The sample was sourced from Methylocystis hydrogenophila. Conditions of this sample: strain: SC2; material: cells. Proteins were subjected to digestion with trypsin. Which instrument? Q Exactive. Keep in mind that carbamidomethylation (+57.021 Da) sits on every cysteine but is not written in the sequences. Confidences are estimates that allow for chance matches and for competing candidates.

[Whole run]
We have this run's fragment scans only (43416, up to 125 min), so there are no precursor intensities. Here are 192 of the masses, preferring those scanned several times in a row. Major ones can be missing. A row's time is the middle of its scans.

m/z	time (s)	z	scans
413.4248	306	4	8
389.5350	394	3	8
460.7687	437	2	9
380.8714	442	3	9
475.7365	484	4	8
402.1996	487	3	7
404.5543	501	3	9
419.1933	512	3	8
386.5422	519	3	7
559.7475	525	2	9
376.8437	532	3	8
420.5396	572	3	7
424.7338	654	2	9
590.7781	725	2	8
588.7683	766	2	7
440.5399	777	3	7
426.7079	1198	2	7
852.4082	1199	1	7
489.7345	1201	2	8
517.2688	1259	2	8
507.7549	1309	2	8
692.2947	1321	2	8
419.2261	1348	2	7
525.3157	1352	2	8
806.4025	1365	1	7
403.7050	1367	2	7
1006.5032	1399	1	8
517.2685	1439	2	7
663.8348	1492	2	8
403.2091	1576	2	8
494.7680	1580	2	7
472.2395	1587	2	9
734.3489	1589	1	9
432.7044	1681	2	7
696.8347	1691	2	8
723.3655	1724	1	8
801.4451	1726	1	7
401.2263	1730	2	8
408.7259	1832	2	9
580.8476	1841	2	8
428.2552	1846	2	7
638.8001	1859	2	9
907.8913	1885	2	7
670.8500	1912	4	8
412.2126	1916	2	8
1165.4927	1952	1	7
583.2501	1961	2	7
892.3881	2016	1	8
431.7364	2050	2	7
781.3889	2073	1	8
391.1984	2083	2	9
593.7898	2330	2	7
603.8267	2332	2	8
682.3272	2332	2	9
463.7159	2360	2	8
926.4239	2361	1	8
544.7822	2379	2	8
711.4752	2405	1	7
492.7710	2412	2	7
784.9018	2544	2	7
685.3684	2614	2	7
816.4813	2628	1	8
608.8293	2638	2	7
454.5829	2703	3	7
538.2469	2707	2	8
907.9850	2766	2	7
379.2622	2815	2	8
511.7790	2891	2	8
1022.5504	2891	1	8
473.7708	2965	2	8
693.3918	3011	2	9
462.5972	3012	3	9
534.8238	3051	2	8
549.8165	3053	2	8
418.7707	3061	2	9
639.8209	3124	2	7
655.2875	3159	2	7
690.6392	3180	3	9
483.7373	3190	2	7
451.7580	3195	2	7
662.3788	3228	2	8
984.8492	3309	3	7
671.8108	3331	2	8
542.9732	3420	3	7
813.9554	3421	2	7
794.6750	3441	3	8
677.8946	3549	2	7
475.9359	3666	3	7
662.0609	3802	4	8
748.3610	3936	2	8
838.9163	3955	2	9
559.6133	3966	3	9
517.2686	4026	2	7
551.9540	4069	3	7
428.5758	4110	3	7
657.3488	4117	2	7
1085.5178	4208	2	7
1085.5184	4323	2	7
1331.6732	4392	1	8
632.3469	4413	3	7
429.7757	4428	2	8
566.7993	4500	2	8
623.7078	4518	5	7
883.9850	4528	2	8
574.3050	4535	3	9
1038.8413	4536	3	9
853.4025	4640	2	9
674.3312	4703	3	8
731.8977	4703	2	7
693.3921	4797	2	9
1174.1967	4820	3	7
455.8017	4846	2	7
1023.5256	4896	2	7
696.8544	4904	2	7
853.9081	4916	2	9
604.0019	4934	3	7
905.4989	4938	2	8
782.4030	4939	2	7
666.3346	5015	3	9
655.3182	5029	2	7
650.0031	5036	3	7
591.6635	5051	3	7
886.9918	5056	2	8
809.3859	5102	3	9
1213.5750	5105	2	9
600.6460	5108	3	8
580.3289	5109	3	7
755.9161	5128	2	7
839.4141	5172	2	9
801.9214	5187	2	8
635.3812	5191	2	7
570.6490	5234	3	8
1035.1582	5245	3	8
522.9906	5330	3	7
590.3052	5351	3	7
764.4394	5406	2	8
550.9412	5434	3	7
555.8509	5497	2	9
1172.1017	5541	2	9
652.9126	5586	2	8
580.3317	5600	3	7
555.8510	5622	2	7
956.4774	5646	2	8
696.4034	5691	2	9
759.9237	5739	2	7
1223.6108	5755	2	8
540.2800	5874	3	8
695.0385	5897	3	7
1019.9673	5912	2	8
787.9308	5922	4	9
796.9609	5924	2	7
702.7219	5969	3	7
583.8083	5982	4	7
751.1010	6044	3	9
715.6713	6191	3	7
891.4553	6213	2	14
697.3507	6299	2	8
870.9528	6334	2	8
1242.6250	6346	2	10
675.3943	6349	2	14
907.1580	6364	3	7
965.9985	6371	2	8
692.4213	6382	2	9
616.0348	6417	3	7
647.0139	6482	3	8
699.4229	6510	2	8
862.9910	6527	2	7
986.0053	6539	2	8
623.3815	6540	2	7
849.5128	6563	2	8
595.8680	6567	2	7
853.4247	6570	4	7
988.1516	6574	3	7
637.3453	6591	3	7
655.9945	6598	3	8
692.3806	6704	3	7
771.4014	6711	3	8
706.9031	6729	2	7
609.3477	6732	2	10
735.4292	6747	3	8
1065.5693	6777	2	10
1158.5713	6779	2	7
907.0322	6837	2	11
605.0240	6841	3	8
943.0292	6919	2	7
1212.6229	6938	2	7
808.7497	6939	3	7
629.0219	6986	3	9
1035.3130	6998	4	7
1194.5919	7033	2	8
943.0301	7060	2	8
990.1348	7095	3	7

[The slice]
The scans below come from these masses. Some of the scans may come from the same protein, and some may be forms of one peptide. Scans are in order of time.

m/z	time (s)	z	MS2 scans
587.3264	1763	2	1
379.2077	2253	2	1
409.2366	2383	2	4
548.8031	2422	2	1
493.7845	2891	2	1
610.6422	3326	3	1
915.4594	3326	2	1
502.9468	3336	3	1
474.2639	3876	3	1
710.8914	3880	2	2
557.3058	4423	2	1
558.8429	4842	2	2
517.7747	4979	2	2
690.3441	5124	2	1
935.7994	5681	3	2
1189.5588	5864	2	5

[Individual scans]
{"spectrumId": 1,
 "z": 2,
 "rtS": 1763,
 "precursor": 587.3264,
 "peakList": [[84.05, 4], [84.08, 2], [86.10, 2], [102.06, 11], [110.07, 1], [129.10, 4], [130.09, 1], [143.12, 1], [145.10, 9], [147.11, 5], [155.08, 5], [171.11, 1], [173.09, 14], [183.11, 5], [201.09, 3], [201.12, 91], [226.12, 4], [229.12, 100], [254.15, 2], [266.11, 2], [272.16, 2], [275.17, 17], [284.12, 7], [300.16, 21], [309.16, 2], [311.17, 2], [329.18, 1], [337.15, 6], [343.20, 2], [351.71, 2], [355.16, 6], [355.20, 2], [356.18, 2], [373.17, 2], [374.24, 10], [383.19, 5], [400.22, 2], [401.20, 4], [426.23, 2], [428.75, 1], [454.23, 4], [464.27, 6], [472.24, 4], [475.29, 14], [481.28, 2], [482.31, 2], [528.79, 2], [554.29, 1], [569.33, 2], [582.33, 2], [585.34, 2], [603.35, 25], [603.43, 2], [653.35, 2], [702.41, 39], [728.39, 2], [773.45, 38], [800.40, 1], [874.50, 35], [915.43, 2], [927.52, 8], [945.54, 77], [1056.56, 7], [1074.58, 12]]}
Annotation:
- 147.11: y1 +K
- 275.17: y3 +GA
- 374.24: y4 +V
- 475.29: y5 +T
- 603.35: y6 +Q
- 702.41: y7 +V
- 351.71: y7^2+
- 773.45: y8 +A
- 874.50: y9 +T
- 945.54: y10 +A
- 1074.58: y11 +E
- 229.12: b2 +VE
- 300.16: b3 +A
- 401.20: b4 +T
- 472.24: b5 +A
- 129.10: y1-H2O
- 130.09: y1-NH3
- 585.34: y6-H2O
- 343.20: y7-NH3^2+
- 428.75: y9-H2O^2+
- 927.52: y10-H2O
- 464.27: y10-H2O^2+
- 528.79: y11-H2O^2+
- 383.19: b4-H2O
- 454.23: b5-H2O
- 201.12: a2
- 143.12: int AV-CO
- 145.10: int AT-CO
- 155.08: int AT-H2O
- 171.11: int AV
- 173.09: int AT
- 311.17: int VQT-H2O
- 329.18: int VQT
- 373.17: int EATA
- 84.05: Imm-E-H2O
- 84.08: Imm-K-NH3
- 102.06: Imm-E
Match: VEATAVQTVGAK
Confidence in the match: 99%
Other candidates: none

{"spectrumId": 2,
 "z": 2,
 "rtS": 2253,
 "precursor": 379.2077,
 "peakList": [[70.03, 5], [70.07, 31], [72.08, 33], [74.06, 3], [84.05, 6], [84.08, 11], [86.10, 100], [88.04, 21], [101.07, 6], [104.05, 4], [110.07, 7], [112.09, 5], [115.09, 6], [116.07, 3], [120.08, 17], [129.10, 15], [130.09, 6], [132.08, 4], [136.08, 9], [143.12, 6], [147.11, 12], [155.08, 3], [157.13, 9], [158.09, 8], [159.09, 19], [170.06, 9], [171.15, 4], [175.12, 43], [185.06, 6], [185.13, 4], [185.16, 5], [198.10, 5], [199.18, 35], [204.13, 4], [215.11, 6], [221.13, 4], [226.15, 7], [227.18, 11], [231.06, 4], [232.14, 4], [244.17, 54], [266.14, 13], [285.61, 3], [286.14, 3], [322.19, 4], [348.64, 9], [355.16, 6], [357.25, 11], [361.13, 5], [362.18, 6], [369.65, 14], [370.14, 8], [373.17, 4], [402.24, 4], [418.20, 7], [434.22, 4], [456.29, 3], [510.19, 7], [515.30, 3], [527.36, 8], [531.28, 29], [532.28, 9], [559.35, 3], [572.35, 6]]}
Annotation:
- 147.11: y1 +K
- 244.17: y2 +P
- 357.25: y3 +I
- 527.36: y5 +GI
- 231.06: b2 +DD
- 129.10: y1-H2O
- 130.09: y1-NH3
- 226.15: y2-H2O
- 88.04: a1
- 286.14: int DGI
- 70.07: Imm-P
- 84.08: Imm-K-NH3
- 86.10: Imm-L/I
Match: DDGIIPK
Confidence in the match: 98%
Other candidates: none

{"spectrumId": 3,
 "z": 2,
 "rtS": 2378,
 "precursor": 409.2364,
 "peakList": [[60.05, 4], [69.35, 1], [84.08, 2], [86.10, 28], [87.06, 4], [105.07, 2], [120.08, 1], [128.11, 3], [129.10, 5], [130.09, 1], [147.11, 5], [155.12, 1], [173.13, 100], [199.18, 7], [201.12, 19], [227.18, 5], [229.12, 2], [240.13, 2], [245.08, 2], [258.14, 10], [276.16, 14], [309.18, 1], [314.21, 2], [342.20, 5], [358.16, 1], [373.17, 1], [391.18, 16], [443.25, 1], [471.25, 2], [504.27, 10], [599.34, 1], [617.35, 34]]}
Annotation:
- 147.11: y1 +K
- 276.16: y2 +E
- 391.18: y3 +D
- 504.27: y4 +I
- 617.35: y5 +L
- 309.18: y5^2+
- 201.12: b2 +SI
- 314.21: b3 +L
- 129.10: y1-H2O
- 130.09: y1-NH3
- 258.14: y2-H2O
- 373.17: y3-H2O
- 599.34: y5-H2O
- 60.05: a1
- 173.13: a2
- 199.18: int IL-CO
- 227.18: int IL
- 229.12: int ID
- 245.08: int DE
- 342.20: int LID
- 358.16: int IDE
- 471.25: int LIDE
- 84.08: Imm-K-NH3
- 86.10: Imm-L/I
Match: SILIDEK
Confidence in the match: 99%
Other candidates: none

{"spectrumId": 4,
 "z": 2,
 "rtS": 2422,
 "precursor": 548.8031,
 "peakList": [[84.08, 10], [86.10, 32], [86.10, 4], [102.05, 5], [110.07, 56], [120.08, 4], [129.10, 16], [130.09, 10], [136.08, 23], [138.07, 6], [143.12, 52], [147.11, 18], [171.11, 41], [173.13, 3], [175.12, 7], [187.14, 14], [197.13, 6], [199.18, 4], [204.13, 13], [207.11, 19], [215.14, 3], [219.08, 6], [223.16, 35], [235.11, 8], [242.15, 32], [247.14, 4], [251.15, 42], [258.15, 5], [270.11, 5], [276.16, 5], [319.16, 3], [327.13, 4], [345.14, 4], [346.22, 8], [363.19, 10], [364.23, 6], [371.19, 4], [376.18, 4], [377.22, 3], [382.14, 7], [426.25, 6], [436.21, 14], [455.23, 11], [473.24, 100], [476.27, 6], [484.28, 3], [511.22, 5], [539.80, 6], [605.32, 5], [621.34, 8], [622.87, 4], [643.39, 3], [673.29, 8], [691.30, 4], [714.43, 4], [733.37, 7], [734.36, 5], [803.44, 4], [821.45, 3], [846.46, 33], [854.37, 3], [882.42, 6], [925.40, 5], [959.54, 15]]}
Annotation:
- 147.11: y1 +K
- 276.16: y2 +E
- 363.19: y3 +S
- 476.27: y4 +L
- 605.32: y5 +E
- 733.37: y6 +Q
- 846.46: y7 +L
- 959.54: y8 +L
- 251.15: b2 +HL
- 364.23: b3 +L
- 621.34: b5 +QE
- 821.45: b7 +LS
- 129.10: y1-H2O
- 130.09: y1-NH3
- 258.15: y2-H2O
- 346.22: b3-H2O
- 803.44: b7-H2O
- 223.16: a2
- 539.80: parent-H2O^2+
- 371.19: int LQE
- 484.28: int LLQE
- 84.08: Imm-K-NH3
- 86.10: Imm-L/I
- 102.05: Imm-E
- 110.07: Imm-H
Match: HLLQELSEK
Confidence in the match: 99%
Other candidates: none

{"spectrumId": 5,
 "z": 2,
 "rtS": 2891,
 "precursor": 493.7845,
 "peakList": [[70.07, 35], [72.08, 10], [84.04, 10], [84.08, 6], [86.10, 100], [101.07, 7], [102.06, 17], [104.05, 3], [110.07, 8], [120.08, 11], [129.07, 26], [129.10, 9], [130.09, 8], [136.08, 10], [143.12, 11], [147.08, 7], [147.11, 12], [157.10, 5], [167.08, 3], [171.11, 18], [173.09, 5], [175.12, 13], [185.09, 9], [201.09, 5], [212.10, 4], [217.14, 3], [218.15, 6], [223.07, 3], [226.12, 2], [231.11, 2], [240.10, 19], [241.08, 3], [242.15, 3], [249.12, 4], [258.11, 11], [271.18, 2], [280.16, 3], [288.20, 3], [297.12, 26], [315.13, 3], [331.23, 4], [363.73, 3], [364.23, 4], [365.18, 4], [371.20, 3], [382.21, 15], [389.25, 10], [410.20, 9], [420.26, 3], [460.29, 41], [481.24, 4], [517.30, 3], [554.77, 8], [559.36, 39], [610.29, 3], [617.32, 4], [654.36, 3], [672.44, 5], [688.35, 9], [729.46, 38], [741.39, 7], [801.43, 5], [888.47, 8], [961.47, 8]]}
Annotation:
- 175.12: y1 +R
- 288.20: y2 +I
- 389.25: y3 +T
- 460.29: y4 +A
- 559.36: y5 +V
- 672.44: y6 +L
- 729.46: y7 +G
- 258.11: b2 +EQ
- 315.13: b3 +G
- 271.18: y2-NH3
- 420.26: y8-H2O^2+
- 240.10: b2-H2O
- 241.08: b2-NH3
- 297.12: b3-H2O
- 410.20: b4-H2O
- 102.06: a1
- 173.09: int AT
- 72.08: Imm-V
- 84.04: Imm-E-H2O
- 86.10: Imm-L/I
- 101.07: Imm-Q
Match: EQGLVATIR
Confidence in the match: 99%
Other candidates: none
Probable co-eluting peptide: LGAEFGYSHGEIAK (3+), giving y1 147.11, b2 171.11, y2 218.15, b3 242.15, y3 331.23, y5 517.30, y6 654.36, y7 741.39, y9 961.47

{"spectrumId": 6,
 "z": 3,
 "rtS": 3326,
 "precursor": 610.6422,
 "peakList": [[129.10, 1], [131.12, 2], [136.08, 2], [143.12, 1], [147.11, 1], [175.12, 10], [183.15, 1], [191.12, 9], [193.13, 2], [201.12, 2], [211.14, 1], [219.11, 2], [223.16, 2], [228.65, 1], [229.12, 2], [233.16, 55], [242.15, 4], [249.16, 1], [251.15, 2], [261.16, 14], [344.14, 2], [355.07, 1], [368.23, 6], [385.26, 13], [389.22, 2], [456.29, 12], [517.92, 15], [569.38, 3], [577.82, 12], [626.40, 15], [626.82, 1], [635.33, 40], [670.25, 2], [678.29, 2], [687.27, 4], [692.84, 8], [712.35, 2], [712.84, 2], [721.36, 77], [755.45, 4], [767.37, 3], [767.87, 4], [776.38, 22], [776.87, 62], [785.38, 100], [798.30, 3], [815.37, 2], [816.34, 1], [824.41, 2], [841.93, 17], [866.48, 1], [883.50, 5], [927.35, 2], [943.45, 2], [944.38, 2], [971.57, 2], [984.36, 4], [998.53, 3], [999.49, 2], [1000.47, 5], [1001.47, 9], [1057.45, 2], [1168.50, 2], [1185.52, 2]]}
Annotation:
- 175.12: y1 +R
- 385.26: y3 +PL
- 193.13: y3^2+
- 456.29: y4 +A
- 228.65: y4^2+
- 569.38: y5 +L
- 626.40: y6 +G
- 755.45: y7 +E
- 883.50: y8 +Q
- 998.53: y9 +D
- 577.82: y10^2+ +R
- 635.33: y11^2+ +D
- 692.84: y12^2+ +D
- 721.36: y13^2+ +G
- 785.38: y14^2+ +Q
- 841.93: y15^2+ +L
- 261.16: b2 +FL
- 389.22: b3 +Q
- 368.23: y3-NH3
- 866.48: y8-NH3
- 626.82: y11-NH3^2+
- 712.35: y13-H2O^2+
- 712.84: y13-NH3^2+
- 776.38: y14-H2O^2+
- 776.87: y14-NH3^2+
- 815.37: b7-NH3
- 233.16: a2
- 183.15: int PL-CO
- 211.14: int PL
- 242.15: int LQ
Match: FLQGDDRDQEGLAPLR
Confidence in the match: 99%
Other candidates: none

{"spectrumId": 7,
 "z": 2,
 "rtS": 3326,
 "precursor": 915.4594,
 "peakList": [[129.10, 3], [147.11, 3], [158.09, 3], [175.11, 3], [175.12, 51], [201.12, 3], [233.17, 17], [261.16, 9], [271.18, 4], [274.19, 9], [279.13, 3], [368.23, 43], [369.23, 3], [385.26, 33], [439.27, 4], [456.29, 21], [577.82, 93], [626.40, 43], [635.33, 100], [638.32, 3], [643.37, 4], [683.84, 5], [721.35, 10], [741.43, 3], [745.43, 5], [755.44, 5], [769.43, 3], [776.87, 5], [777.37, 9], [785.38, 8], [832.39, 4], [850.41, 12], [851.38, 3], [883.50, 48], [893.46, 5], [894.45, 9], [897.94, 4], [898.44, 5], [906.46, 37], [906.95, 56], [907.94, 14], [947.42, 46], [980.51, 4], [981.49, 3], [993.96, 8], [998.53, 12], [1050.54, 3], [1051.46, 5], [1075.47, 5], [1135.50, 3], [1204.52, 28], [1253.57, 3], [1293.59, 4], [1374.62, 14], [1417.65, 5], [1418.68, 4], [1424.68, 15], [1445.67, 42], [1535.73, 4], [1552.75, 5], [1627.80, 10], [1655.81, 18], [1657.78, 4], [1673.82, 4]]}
The same neutral mass as scan 6, at another charge and at about the same time. The peaks in common include that scan's y6, y7, y8, y9, y10^2+, y11^2+, y13^2+ and y14^2+.
Annotation:
- 175.12: y1 +R
- 385.26: y3 +PL
- 456.29: y4 +A
- 626.40: y6 +GL
- 755.44: y7 +E
- 883.50: y8 +Q
- 998.53: y9 +D
- 577.82: y10^2+ +R
- 635.33: y11^2+ +D
- 721.35: y13^2+ +GD
- 785.38: y14^2+ +Q
- 261.16: b2 +FL
- 832.39: b7
- 947.42: b8 +D
- 1075.47: b9 +Q
- 1204.52: b10 +E
- 1374.62: b12 +GL
- 1445.67: b13 +A
- 1655.81: b15 +PL
- 158.09: y1-NH3
- 271.18: y2-NH3
- 368.23: y3-NH3
- 439.27: y4-NH3
- 980.51: y9-H2O
- 981.49: y9-NH3
- 683.84: y12-H2O^2+
- 1424.68: y13-NH3
- 1552.75: y14-NH3
- 776.87: y14-NH3^2+
- 233.17: a2
- 1627.80: a15
- 906.46: parent-H2O^2+
- 906.95: parent-NH3^2+
Match: FLQGDDRDQEGLAPLR
Confidence in the match: 99%
Other candidates: none

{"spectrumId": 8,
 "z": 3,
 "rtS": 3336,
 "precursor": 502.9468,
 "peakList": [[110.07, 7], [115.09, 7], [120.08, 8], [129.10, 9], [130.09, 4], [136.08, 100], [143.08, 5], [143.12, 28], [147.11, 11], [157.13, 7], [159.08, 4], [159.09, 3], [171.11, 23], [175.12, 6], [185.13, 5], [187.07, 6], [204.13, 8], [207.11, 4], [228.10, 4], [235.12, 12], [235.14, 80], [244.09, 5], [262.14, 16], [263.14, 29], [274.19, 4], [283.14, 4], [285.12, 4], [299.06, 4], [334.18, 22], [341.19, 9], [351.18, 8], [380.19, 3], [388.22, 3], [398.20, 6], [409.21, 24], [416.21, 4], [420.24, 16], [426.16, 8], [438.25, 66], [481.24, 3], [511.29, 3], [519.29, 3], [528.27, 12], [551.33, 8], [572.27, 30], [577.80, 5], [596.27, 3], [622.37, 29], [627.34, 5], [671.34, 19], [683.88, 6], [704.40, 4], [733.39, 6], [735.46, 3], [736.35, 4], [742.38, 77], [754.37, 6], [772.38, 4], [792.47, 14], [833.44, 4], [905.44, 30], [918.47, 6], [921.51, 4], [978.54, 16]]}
Annotation:
- 147.11: y1 +K
- 204.13: y2 +G
- 341.19: y3 +H
- 438.25: y4 +P
- 551.33: y5 +I
- 622.37: y6 +A
- 792.47: y8 +GI
- 921.51: y9 +E
- 978.54: y10 +G
- 171.11: b2 +LG
- 416.21: b5 +STG
- 772.38: b9
- 129.10: y1-H2O
- 130.09: y1-NH3
- 420.24: y4-H2O
- 398.20: b5-H2O
- 511.29: b6-H2O
- 754.37: b9-H2O
- 143.12: a2
- 388.22: a5
- 244.09: int GEG
- 110.07: Imm-H
Match: LGSTGIGEGIAIPHGK
Confidence in the match: 99%
Other candidates: none
Probable co-eluting peptide: VYAVYFDK (2+), giving y2 262.14, b2 263.14, b3 334.18, y3 409.21, y4 572.27, y5 671.34, y6 742.38, y7 905.44

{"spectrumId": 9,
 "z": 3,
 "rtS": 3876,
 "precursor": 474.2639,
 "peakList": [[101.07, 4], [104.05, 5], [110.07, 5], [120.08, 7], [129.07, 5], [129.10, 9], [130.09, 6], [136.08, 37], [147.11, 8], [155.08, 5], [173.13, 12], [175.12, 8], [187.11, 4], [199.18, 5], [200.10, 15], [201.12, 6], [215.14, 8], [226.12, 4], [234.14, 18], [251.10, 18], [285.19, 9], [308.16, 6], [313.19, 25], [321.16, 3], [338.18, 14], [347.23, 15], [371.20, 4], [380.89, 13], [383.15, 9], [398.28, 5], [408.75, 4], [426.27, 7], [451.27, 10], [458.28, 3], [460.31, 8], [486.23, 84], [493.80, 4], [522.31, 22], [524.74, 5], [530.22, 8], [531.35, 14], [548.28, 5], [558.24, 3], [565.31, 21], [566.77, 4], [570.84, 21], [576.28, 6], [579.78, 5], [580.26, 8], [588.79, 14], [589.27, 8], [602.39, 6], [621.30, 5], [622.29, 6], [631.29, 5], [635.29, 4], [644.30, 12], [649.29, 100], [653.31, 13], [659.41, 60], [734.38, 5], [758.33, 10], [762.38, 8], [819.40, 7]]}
Annotation:
- 147.11: y1 +K
- 234.14: y2 +S
- 347.23: y3 +I
- 460.31: y4 +L
- 531.35: y5 +A
- 602.39: y6 +A
- 659.41: y7 +G
- 371.20: b3 +RVD
- 486.23: b4 +D
- 649.29: b5 +Y
- 762.38: b6 +I
- 819.40: b7 +G
- 129.10: y1-H2O
- 130.09: y1-NH3
- 120.08: b2-NH3^2+
- 631.29: b5-H2O
- 621.30: a5
- 734.38: a6
- 101.07: int GA-CO
- 129.07: int GA
- 173.13: int IS-CO
- 200.10: int GAA
- 201.12: int IS
- 313.19: int IGAA
- 136.08: Imm-Y
Match: RVDDYIGAALISK
Confidence in the match: 99%
Other candidates: none

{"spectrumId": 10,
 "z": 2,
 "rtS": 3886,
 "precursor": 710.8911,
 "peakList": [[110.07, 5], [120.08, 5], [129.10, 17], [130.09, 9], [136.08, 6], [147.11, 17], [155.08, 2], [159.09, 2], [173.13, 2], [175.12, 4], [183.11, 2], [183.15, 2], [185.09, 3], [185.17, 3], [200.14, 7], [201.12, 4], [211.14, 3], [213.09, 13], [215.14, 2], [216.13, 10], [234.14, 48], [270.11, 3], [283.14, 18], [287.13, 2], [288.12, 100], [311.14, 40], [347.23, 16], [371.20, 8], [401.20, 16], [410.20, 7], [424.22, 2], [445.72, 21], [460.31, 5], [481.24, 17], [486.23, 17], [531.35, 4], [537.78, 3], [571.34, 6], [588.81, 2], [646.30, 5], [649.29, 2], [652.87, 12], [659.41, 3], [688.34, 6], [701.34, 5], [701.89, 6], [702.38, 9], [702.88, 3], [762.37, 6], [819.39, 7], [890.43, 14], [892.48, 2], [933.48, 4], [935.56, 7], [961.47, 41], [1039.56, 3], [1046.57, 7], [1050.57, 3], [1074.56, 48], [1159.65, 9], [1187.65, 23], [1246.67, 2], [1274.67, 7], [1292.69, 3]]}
Same neutral mass as scan 9, in a different charge state and at about the same time. Shared peaks include that scan's b6, b7, y1, y2, y3, y4, y5 and y7.
Annotation:
- 147.11: y1 +K
- 234.14: y2 +S
- 347.23: y3 +I
- 460.31: y4 +L
- 531.35: y5 +A
- 659.41: y7 +GA
- 935.56: y9 +YI
- 371.20: b3 +RVD
- 486.23: b4 +D
- 649.29: b5 +Y
- 762.37: b6 +I
- 819.39: b7 +G
- 410.20: b7^2+
- 890.43: b8 +A
- 445.72: b8^2+
- 961.47: b9 +A
- 481.24: b9^2+
- 1074.56: b10 +L
- 537.78: b10^2+
- 1187.65: b11 +I
- 1274.67: b12 +S
- 129.10: y1-H2O
- 130.09: y1-NH3
- 216.13: y2-H2O
- 1246.67: y12-H2O
- 933.48: a9
- 1046.57: a10
- 1159.65: a11
- 701.89: parent-H2O^2+
- 702.38: parent-NH3^2+
- 173.13: int IS-CO
- 183.11: int IS-H2O
- 201.12: int IS
- 136.08: Imm-Y
Match: RVDDYIGAALISK
Confidence in the match: 99%
Other candidates: none

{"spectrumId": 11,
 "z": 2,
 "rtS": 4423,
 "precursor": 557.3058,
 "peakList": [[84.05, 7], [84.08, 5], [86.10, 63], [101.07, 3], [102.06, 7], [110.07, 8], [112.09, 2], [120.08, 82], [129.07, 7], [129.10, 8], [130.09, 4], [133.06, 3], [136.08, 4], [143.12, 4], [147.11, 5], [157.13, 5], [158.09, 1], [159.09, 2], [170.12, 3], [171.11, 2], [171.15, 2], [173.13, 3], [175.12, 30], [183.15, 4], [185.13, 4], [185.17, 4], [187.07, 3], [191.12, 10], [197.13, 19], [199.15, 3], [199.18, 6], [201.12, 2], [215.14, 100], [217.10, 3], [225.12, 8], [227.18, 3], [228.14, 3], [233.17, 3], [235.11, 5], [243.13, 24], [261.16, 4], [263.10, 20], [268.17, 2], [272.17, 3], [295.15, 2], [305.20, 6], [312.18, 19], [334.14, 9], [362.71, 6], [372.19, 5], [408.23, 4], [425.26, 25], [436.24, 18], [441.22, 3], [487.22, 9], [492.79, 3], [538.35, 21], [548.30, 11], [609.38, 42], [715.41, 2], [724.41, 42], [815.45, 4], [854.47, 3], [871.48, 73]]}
Annotation:
- 175.12: y1 +R
- 312.18: y2 +H
- 425.26: y3 +L
- 538.35: y4 +L
- 609.38: y5 +A
- 305.20: y5^2+
- 724.41: y6 +D
- 362.71: y6^2+
- 871.48: y7 +F
- 436.24: y7^2+
- 492.79: y8^2+ +I
- 243.13: b2 +EI
- 158.09: y1-NH3
- 295.15: y2-NH3
- 225.12: b2-H2O
- 372.19: b3-H2O
- 487.22: b4-H2O
- 102.06: a1
- 215.14: a2
- 548.30: parent-H2O^2+
- 157.13: int AL-CO
- 185.13: int AL
- 187.07: int DA
- 199.18: int LL-CO
- 227.18: int LL
- 233.17: int IF-CO
- 235.11: int FD-CO
- 261.16: int IF
- 263.10: int FD
- 334.14: int FDA
- 84.05: Imm-E-H2O
- 86.10: Imm-L/I
- 110.07: Imm-H
- 112.09: Imm-R-NH3
- 120.08: Imm-F
Match: EIFDALLHR
Confidence in the match: 99%
Other candidates: none

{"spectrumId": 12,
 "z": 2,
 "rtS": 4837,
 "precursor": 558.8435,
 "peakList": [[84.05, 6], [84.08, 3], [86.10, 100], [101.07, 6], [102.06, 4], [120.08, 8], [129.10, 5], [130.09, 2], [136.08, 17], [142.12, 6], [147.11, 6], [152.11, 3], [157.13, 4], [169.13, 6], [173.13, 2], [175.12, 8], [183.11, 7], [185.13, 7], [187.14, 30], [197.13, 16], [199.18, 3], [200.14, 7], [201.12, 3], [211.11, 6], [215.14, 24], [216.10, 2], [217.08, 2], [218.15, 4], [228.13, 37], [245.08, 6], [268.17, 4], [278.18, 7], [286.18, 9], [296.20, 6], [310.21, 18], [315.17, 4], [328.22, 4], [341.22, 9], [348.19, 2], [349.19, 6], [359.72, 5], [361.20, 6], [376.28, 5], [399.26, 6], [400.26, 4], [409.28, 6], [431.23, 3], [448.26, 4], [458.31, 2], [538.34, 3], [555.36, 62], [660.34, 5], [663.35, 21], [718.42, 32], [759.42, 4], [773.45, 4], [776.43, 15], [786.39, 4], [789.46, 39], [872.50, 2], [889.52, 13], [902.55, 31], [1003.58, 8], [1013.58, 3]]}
Annotation:
- 175.12: y1 +R
- 458.31: y4 +AVL
- 555.36: y5 +P
- 278.18: y5^2+
- 718.42: y6 +Y
- 359.72: y6^2+
- 789.46: y7 +A
- 902.55: y8 +L
- 215.14: b2 +LT
- 328.22: b3 +L
- 399.26: b4 +A
- 538.34: y5-NH3
- 197.13: b2-H2O
- 310.21: b3-H2O
- 187.14: a2
- 157.13: int LA-CO
- 185.13: int LA
- 268.17: int PAV
- 286.18: int TLA
- 348.19: int LAY
- 431.23: int YPAV
- 86.10: Imm-L/I
- 136.08: Imm-Y
Match: LTLAYPAVLR
Confidence in the match: 99%
Other candidates: none

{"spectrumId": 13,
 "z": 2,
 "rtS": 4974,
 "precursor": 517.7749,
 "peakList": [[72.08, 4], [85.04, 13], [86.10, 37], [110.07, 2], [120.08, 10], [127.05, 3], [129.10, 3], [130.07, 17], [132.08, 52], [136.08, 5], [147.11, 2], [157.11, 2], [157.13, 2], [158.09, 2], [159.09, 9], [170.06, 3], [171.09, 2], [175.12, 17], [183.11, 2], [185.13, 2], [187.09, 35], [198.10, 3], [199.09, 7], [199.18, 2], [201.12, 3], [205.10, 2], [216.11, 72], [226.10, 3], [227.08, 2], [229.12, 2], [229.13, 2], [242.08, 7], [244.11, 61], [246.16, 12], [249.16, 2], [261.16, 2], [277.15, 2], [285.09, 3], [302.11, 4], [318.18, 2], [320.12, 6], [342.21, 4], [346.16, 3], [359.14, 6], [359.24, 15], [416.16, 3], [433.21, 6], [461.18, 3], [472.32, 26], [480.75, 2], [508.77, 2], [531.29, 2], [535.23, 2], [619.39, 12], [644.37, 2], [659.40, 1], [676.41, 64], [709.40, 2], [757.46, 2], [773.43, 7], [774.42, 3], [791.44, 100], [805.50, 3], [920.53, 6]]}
Annotation:
- 175.12: y1 +R
- 246.16: y2 +A
- 359.24: y3 +I
- 472.32: y4 +L
- 619.39: y5 +F
- 676.41: y6 +G
- 791.44: y7 +D
- 244.11: b2 +GW
- 359.14: b3 +D
- 416.16: b4 +G
- 157.11: y1-H2O
- 158.09: y1-NH3
- 229.13: y2-NH3
- 342.21: y3-NH3
- 773.43: y7-H2O
- 774.42: y7-NH3
- 480.75: y8-NH3^2+
- 226.10: b2-H2O
- 216.11: a2
- 508.77: parent-H2O^2+
- 157.13: int IA-CO
- 185.13: int IA
- 205.10: int GF
- 261.16: int FL
- 302.11: int WD
- 318.18: int GFL
- 320.12: int DGF
- 433.21: int DGFL
- 86.10: Imm-L/I
- 120.08: Imm-F
- 159.09: Imm-W
Match: GWDGFLIAR
Confidence in the match: 99%
Other candidates: none

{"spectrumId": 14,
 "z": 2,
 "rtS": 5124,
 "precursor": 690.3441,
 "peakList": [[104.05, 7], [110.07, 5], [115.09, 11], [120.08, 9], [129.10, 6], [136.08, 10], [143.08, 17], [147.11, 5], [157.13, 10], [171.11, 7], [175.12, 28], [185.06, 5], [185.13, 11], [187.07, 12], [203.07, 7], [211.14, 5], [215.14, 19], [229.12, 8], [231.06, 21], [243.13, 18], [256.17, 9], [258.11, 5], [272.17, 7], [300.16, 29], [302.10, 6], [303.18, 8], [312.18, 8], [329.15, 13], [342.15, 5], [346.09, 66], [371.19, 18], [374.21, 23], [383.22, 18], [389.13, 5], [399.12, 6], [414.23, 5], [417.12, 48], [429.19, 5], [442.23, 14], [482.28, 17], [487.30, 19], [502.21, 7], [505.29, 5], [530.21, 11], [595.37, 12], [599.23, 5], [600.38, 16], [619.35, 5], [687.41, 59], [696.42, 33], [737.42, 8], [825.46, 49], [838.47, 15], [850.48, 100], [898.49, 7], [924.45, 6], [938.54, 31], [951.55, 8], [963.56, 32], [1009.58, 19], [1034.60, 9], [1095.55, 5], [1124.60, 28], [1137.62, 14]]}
Annotation:
- 175.12: y1 +R
- 303.18: y2 +Q
- 374.21: y3 +A
- 487.30: y4 +I
- 600.38: y5 +L
- 687.41: y6 +S
- 850.48: y7 +Y
- 963.56: y8 +L
- 482.28: y8^2+
- 1034.60: y9 +A
- 231.06: b2 +DD
- 346.09: b3 +D
- 417.12: b4 +A
- 530.21: b5 +L
- 399.12: b4-H2O
- 203.07: a2
- 389.13: a4
- 502.21: a5
- 157.13: int AL-CO
- 185.13: int AL
- 187.07: int DA
- 300.16: int DAL
- 302.10: int DDA
- 136.08: Imm-Y
Match: DDDALYSLIAQR
Confidence in the match: 99%
Other candidates: none

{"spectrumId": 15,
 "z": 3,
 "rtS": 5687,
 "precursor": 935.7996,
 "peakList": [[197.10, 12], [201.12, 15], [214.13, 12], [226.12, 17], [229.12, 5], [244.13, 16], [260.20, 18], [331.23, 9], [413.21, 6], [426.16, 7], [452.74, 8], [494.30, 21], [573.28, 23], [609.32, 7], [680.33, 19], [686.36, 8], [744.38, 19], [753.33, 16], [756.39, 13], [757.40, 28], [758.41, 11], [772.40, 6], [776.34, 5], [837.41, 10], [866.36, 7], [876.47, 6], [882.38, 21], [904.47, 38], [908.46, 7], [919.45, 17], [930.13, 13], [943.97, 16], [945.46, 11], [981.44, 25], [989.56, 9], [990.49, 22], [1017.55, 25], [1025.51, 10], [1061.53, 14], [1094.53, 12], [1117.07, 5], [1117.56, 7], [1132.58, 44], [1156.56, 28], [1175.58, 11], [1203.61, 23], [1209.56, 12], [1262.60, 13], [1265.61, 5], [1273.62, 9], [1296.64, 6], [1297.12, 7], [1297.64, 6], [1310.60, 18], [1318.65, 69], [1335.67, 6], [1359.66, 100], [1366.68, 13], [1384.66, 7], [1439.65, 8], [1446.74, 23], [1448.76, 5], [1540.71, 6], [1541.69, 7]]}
Annotation: none
Match: unidentified

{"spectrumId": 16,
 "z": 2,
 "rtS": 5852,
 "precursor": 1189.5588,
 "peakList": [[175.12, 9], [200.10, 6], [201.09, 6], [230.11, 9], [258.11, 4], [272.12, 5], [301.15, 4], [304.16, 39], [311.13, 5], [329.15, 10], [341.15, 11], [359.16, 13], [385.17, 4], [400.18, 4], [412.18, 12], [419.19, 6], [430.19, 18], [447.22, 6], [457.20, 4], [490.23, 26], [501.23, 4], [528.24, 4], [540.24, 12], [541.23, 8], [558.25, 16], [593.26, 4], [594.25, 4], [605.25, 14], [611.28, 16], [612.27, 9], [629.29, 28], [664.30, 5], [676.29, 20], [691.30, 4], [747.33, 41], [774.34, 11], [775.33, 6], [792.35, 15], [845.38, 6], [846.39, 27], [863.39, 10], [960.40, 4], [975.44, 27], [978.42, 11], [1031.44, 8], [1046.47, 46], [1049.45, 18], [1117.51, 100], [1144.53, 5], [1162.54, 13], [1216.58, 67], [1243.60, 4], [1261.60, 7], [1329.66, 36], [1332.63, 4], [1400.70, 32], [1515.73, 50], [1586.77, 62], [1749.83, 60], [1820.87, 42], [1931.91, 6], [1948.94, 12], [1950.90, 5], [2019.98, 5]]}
Annotation: none
Match: no confident match

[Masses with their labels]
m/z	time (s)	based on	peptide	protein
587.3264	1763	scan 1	VEATAVQTVGAK	O-methyltransferase (A0A3G8M7Q1)
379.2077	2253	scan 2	DDGIIPK	PAS domain-containing protein (A0ABX6EGI6)
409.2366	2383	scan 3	SILIDEK	sucD
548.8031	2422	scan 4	HLLQELSEK	Transcriptional regulator (A0A3G8M7F5)
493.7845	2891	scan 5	EQGLVATIR	Transcriptional regulator (A0A3G8M7F5)
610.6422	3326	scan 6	FLQGDDRDQEGLAPLR	PAS domain-containing protein (A0ABX6EGI6)
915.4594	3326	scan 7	FLQGDDRDQEGLAPLR	PAS domain-containing protein (A0ABX6EGI6)
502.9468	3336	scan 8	LGSTGIGEGIAIPHGK	Transcriptional regulator (A0A3G8M7F5)
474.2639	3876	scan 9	RVDDYIGAALISK	O-methyltransferase (A0A3G8M7Q1)
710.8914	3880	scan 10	RVDDYIGAALISK	O-methyltransferase (A0A3G8M7Q1)
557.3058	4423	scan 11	EIFDALLHR	Transcriptional regulator (A0A3G8M7F5)
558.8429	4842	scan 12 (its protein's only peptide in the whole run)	LTLAYPAVLR	SH3 domain-containing protein (A0ABX6EJ15) (rests on one peptide)
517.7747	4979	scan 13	GWDGFLIAR	O-methyltransferase (A0A3G8M7Q1)
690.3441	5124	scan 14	DDDALYSLIAQR	Transcriptional regulator (A0A3G8M7F5)
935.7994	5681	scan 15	unknown	-
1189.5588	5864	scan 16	unknown	-

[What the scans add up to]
- Scans 1, 9, 10 and 13: 3 peptides of O-methyltransferase (EHO51_10945, A0A3G8M7Q1, Methylocystis rosea). These scans cover residues 9-21 and 200-220 of its 222 residues.
- Scans 2, 6 and 7: 2 peptides of PAS domain-containing protein (F7D13_06455, A0ABX6EGI6, Methylocystis rosea). These scans cover residues 7-13 and 63-78 of its 150 residues.
- Scans 4, 5, 8, 11 and 14: 5 peptides of Transcriptional regulator (EHO51_14415, A0A3G8M7F5, Methylocystis rosea). These scans cover residues 23-31, 42-50, 53-68, 125-133 and 137-148 of its 154 residues.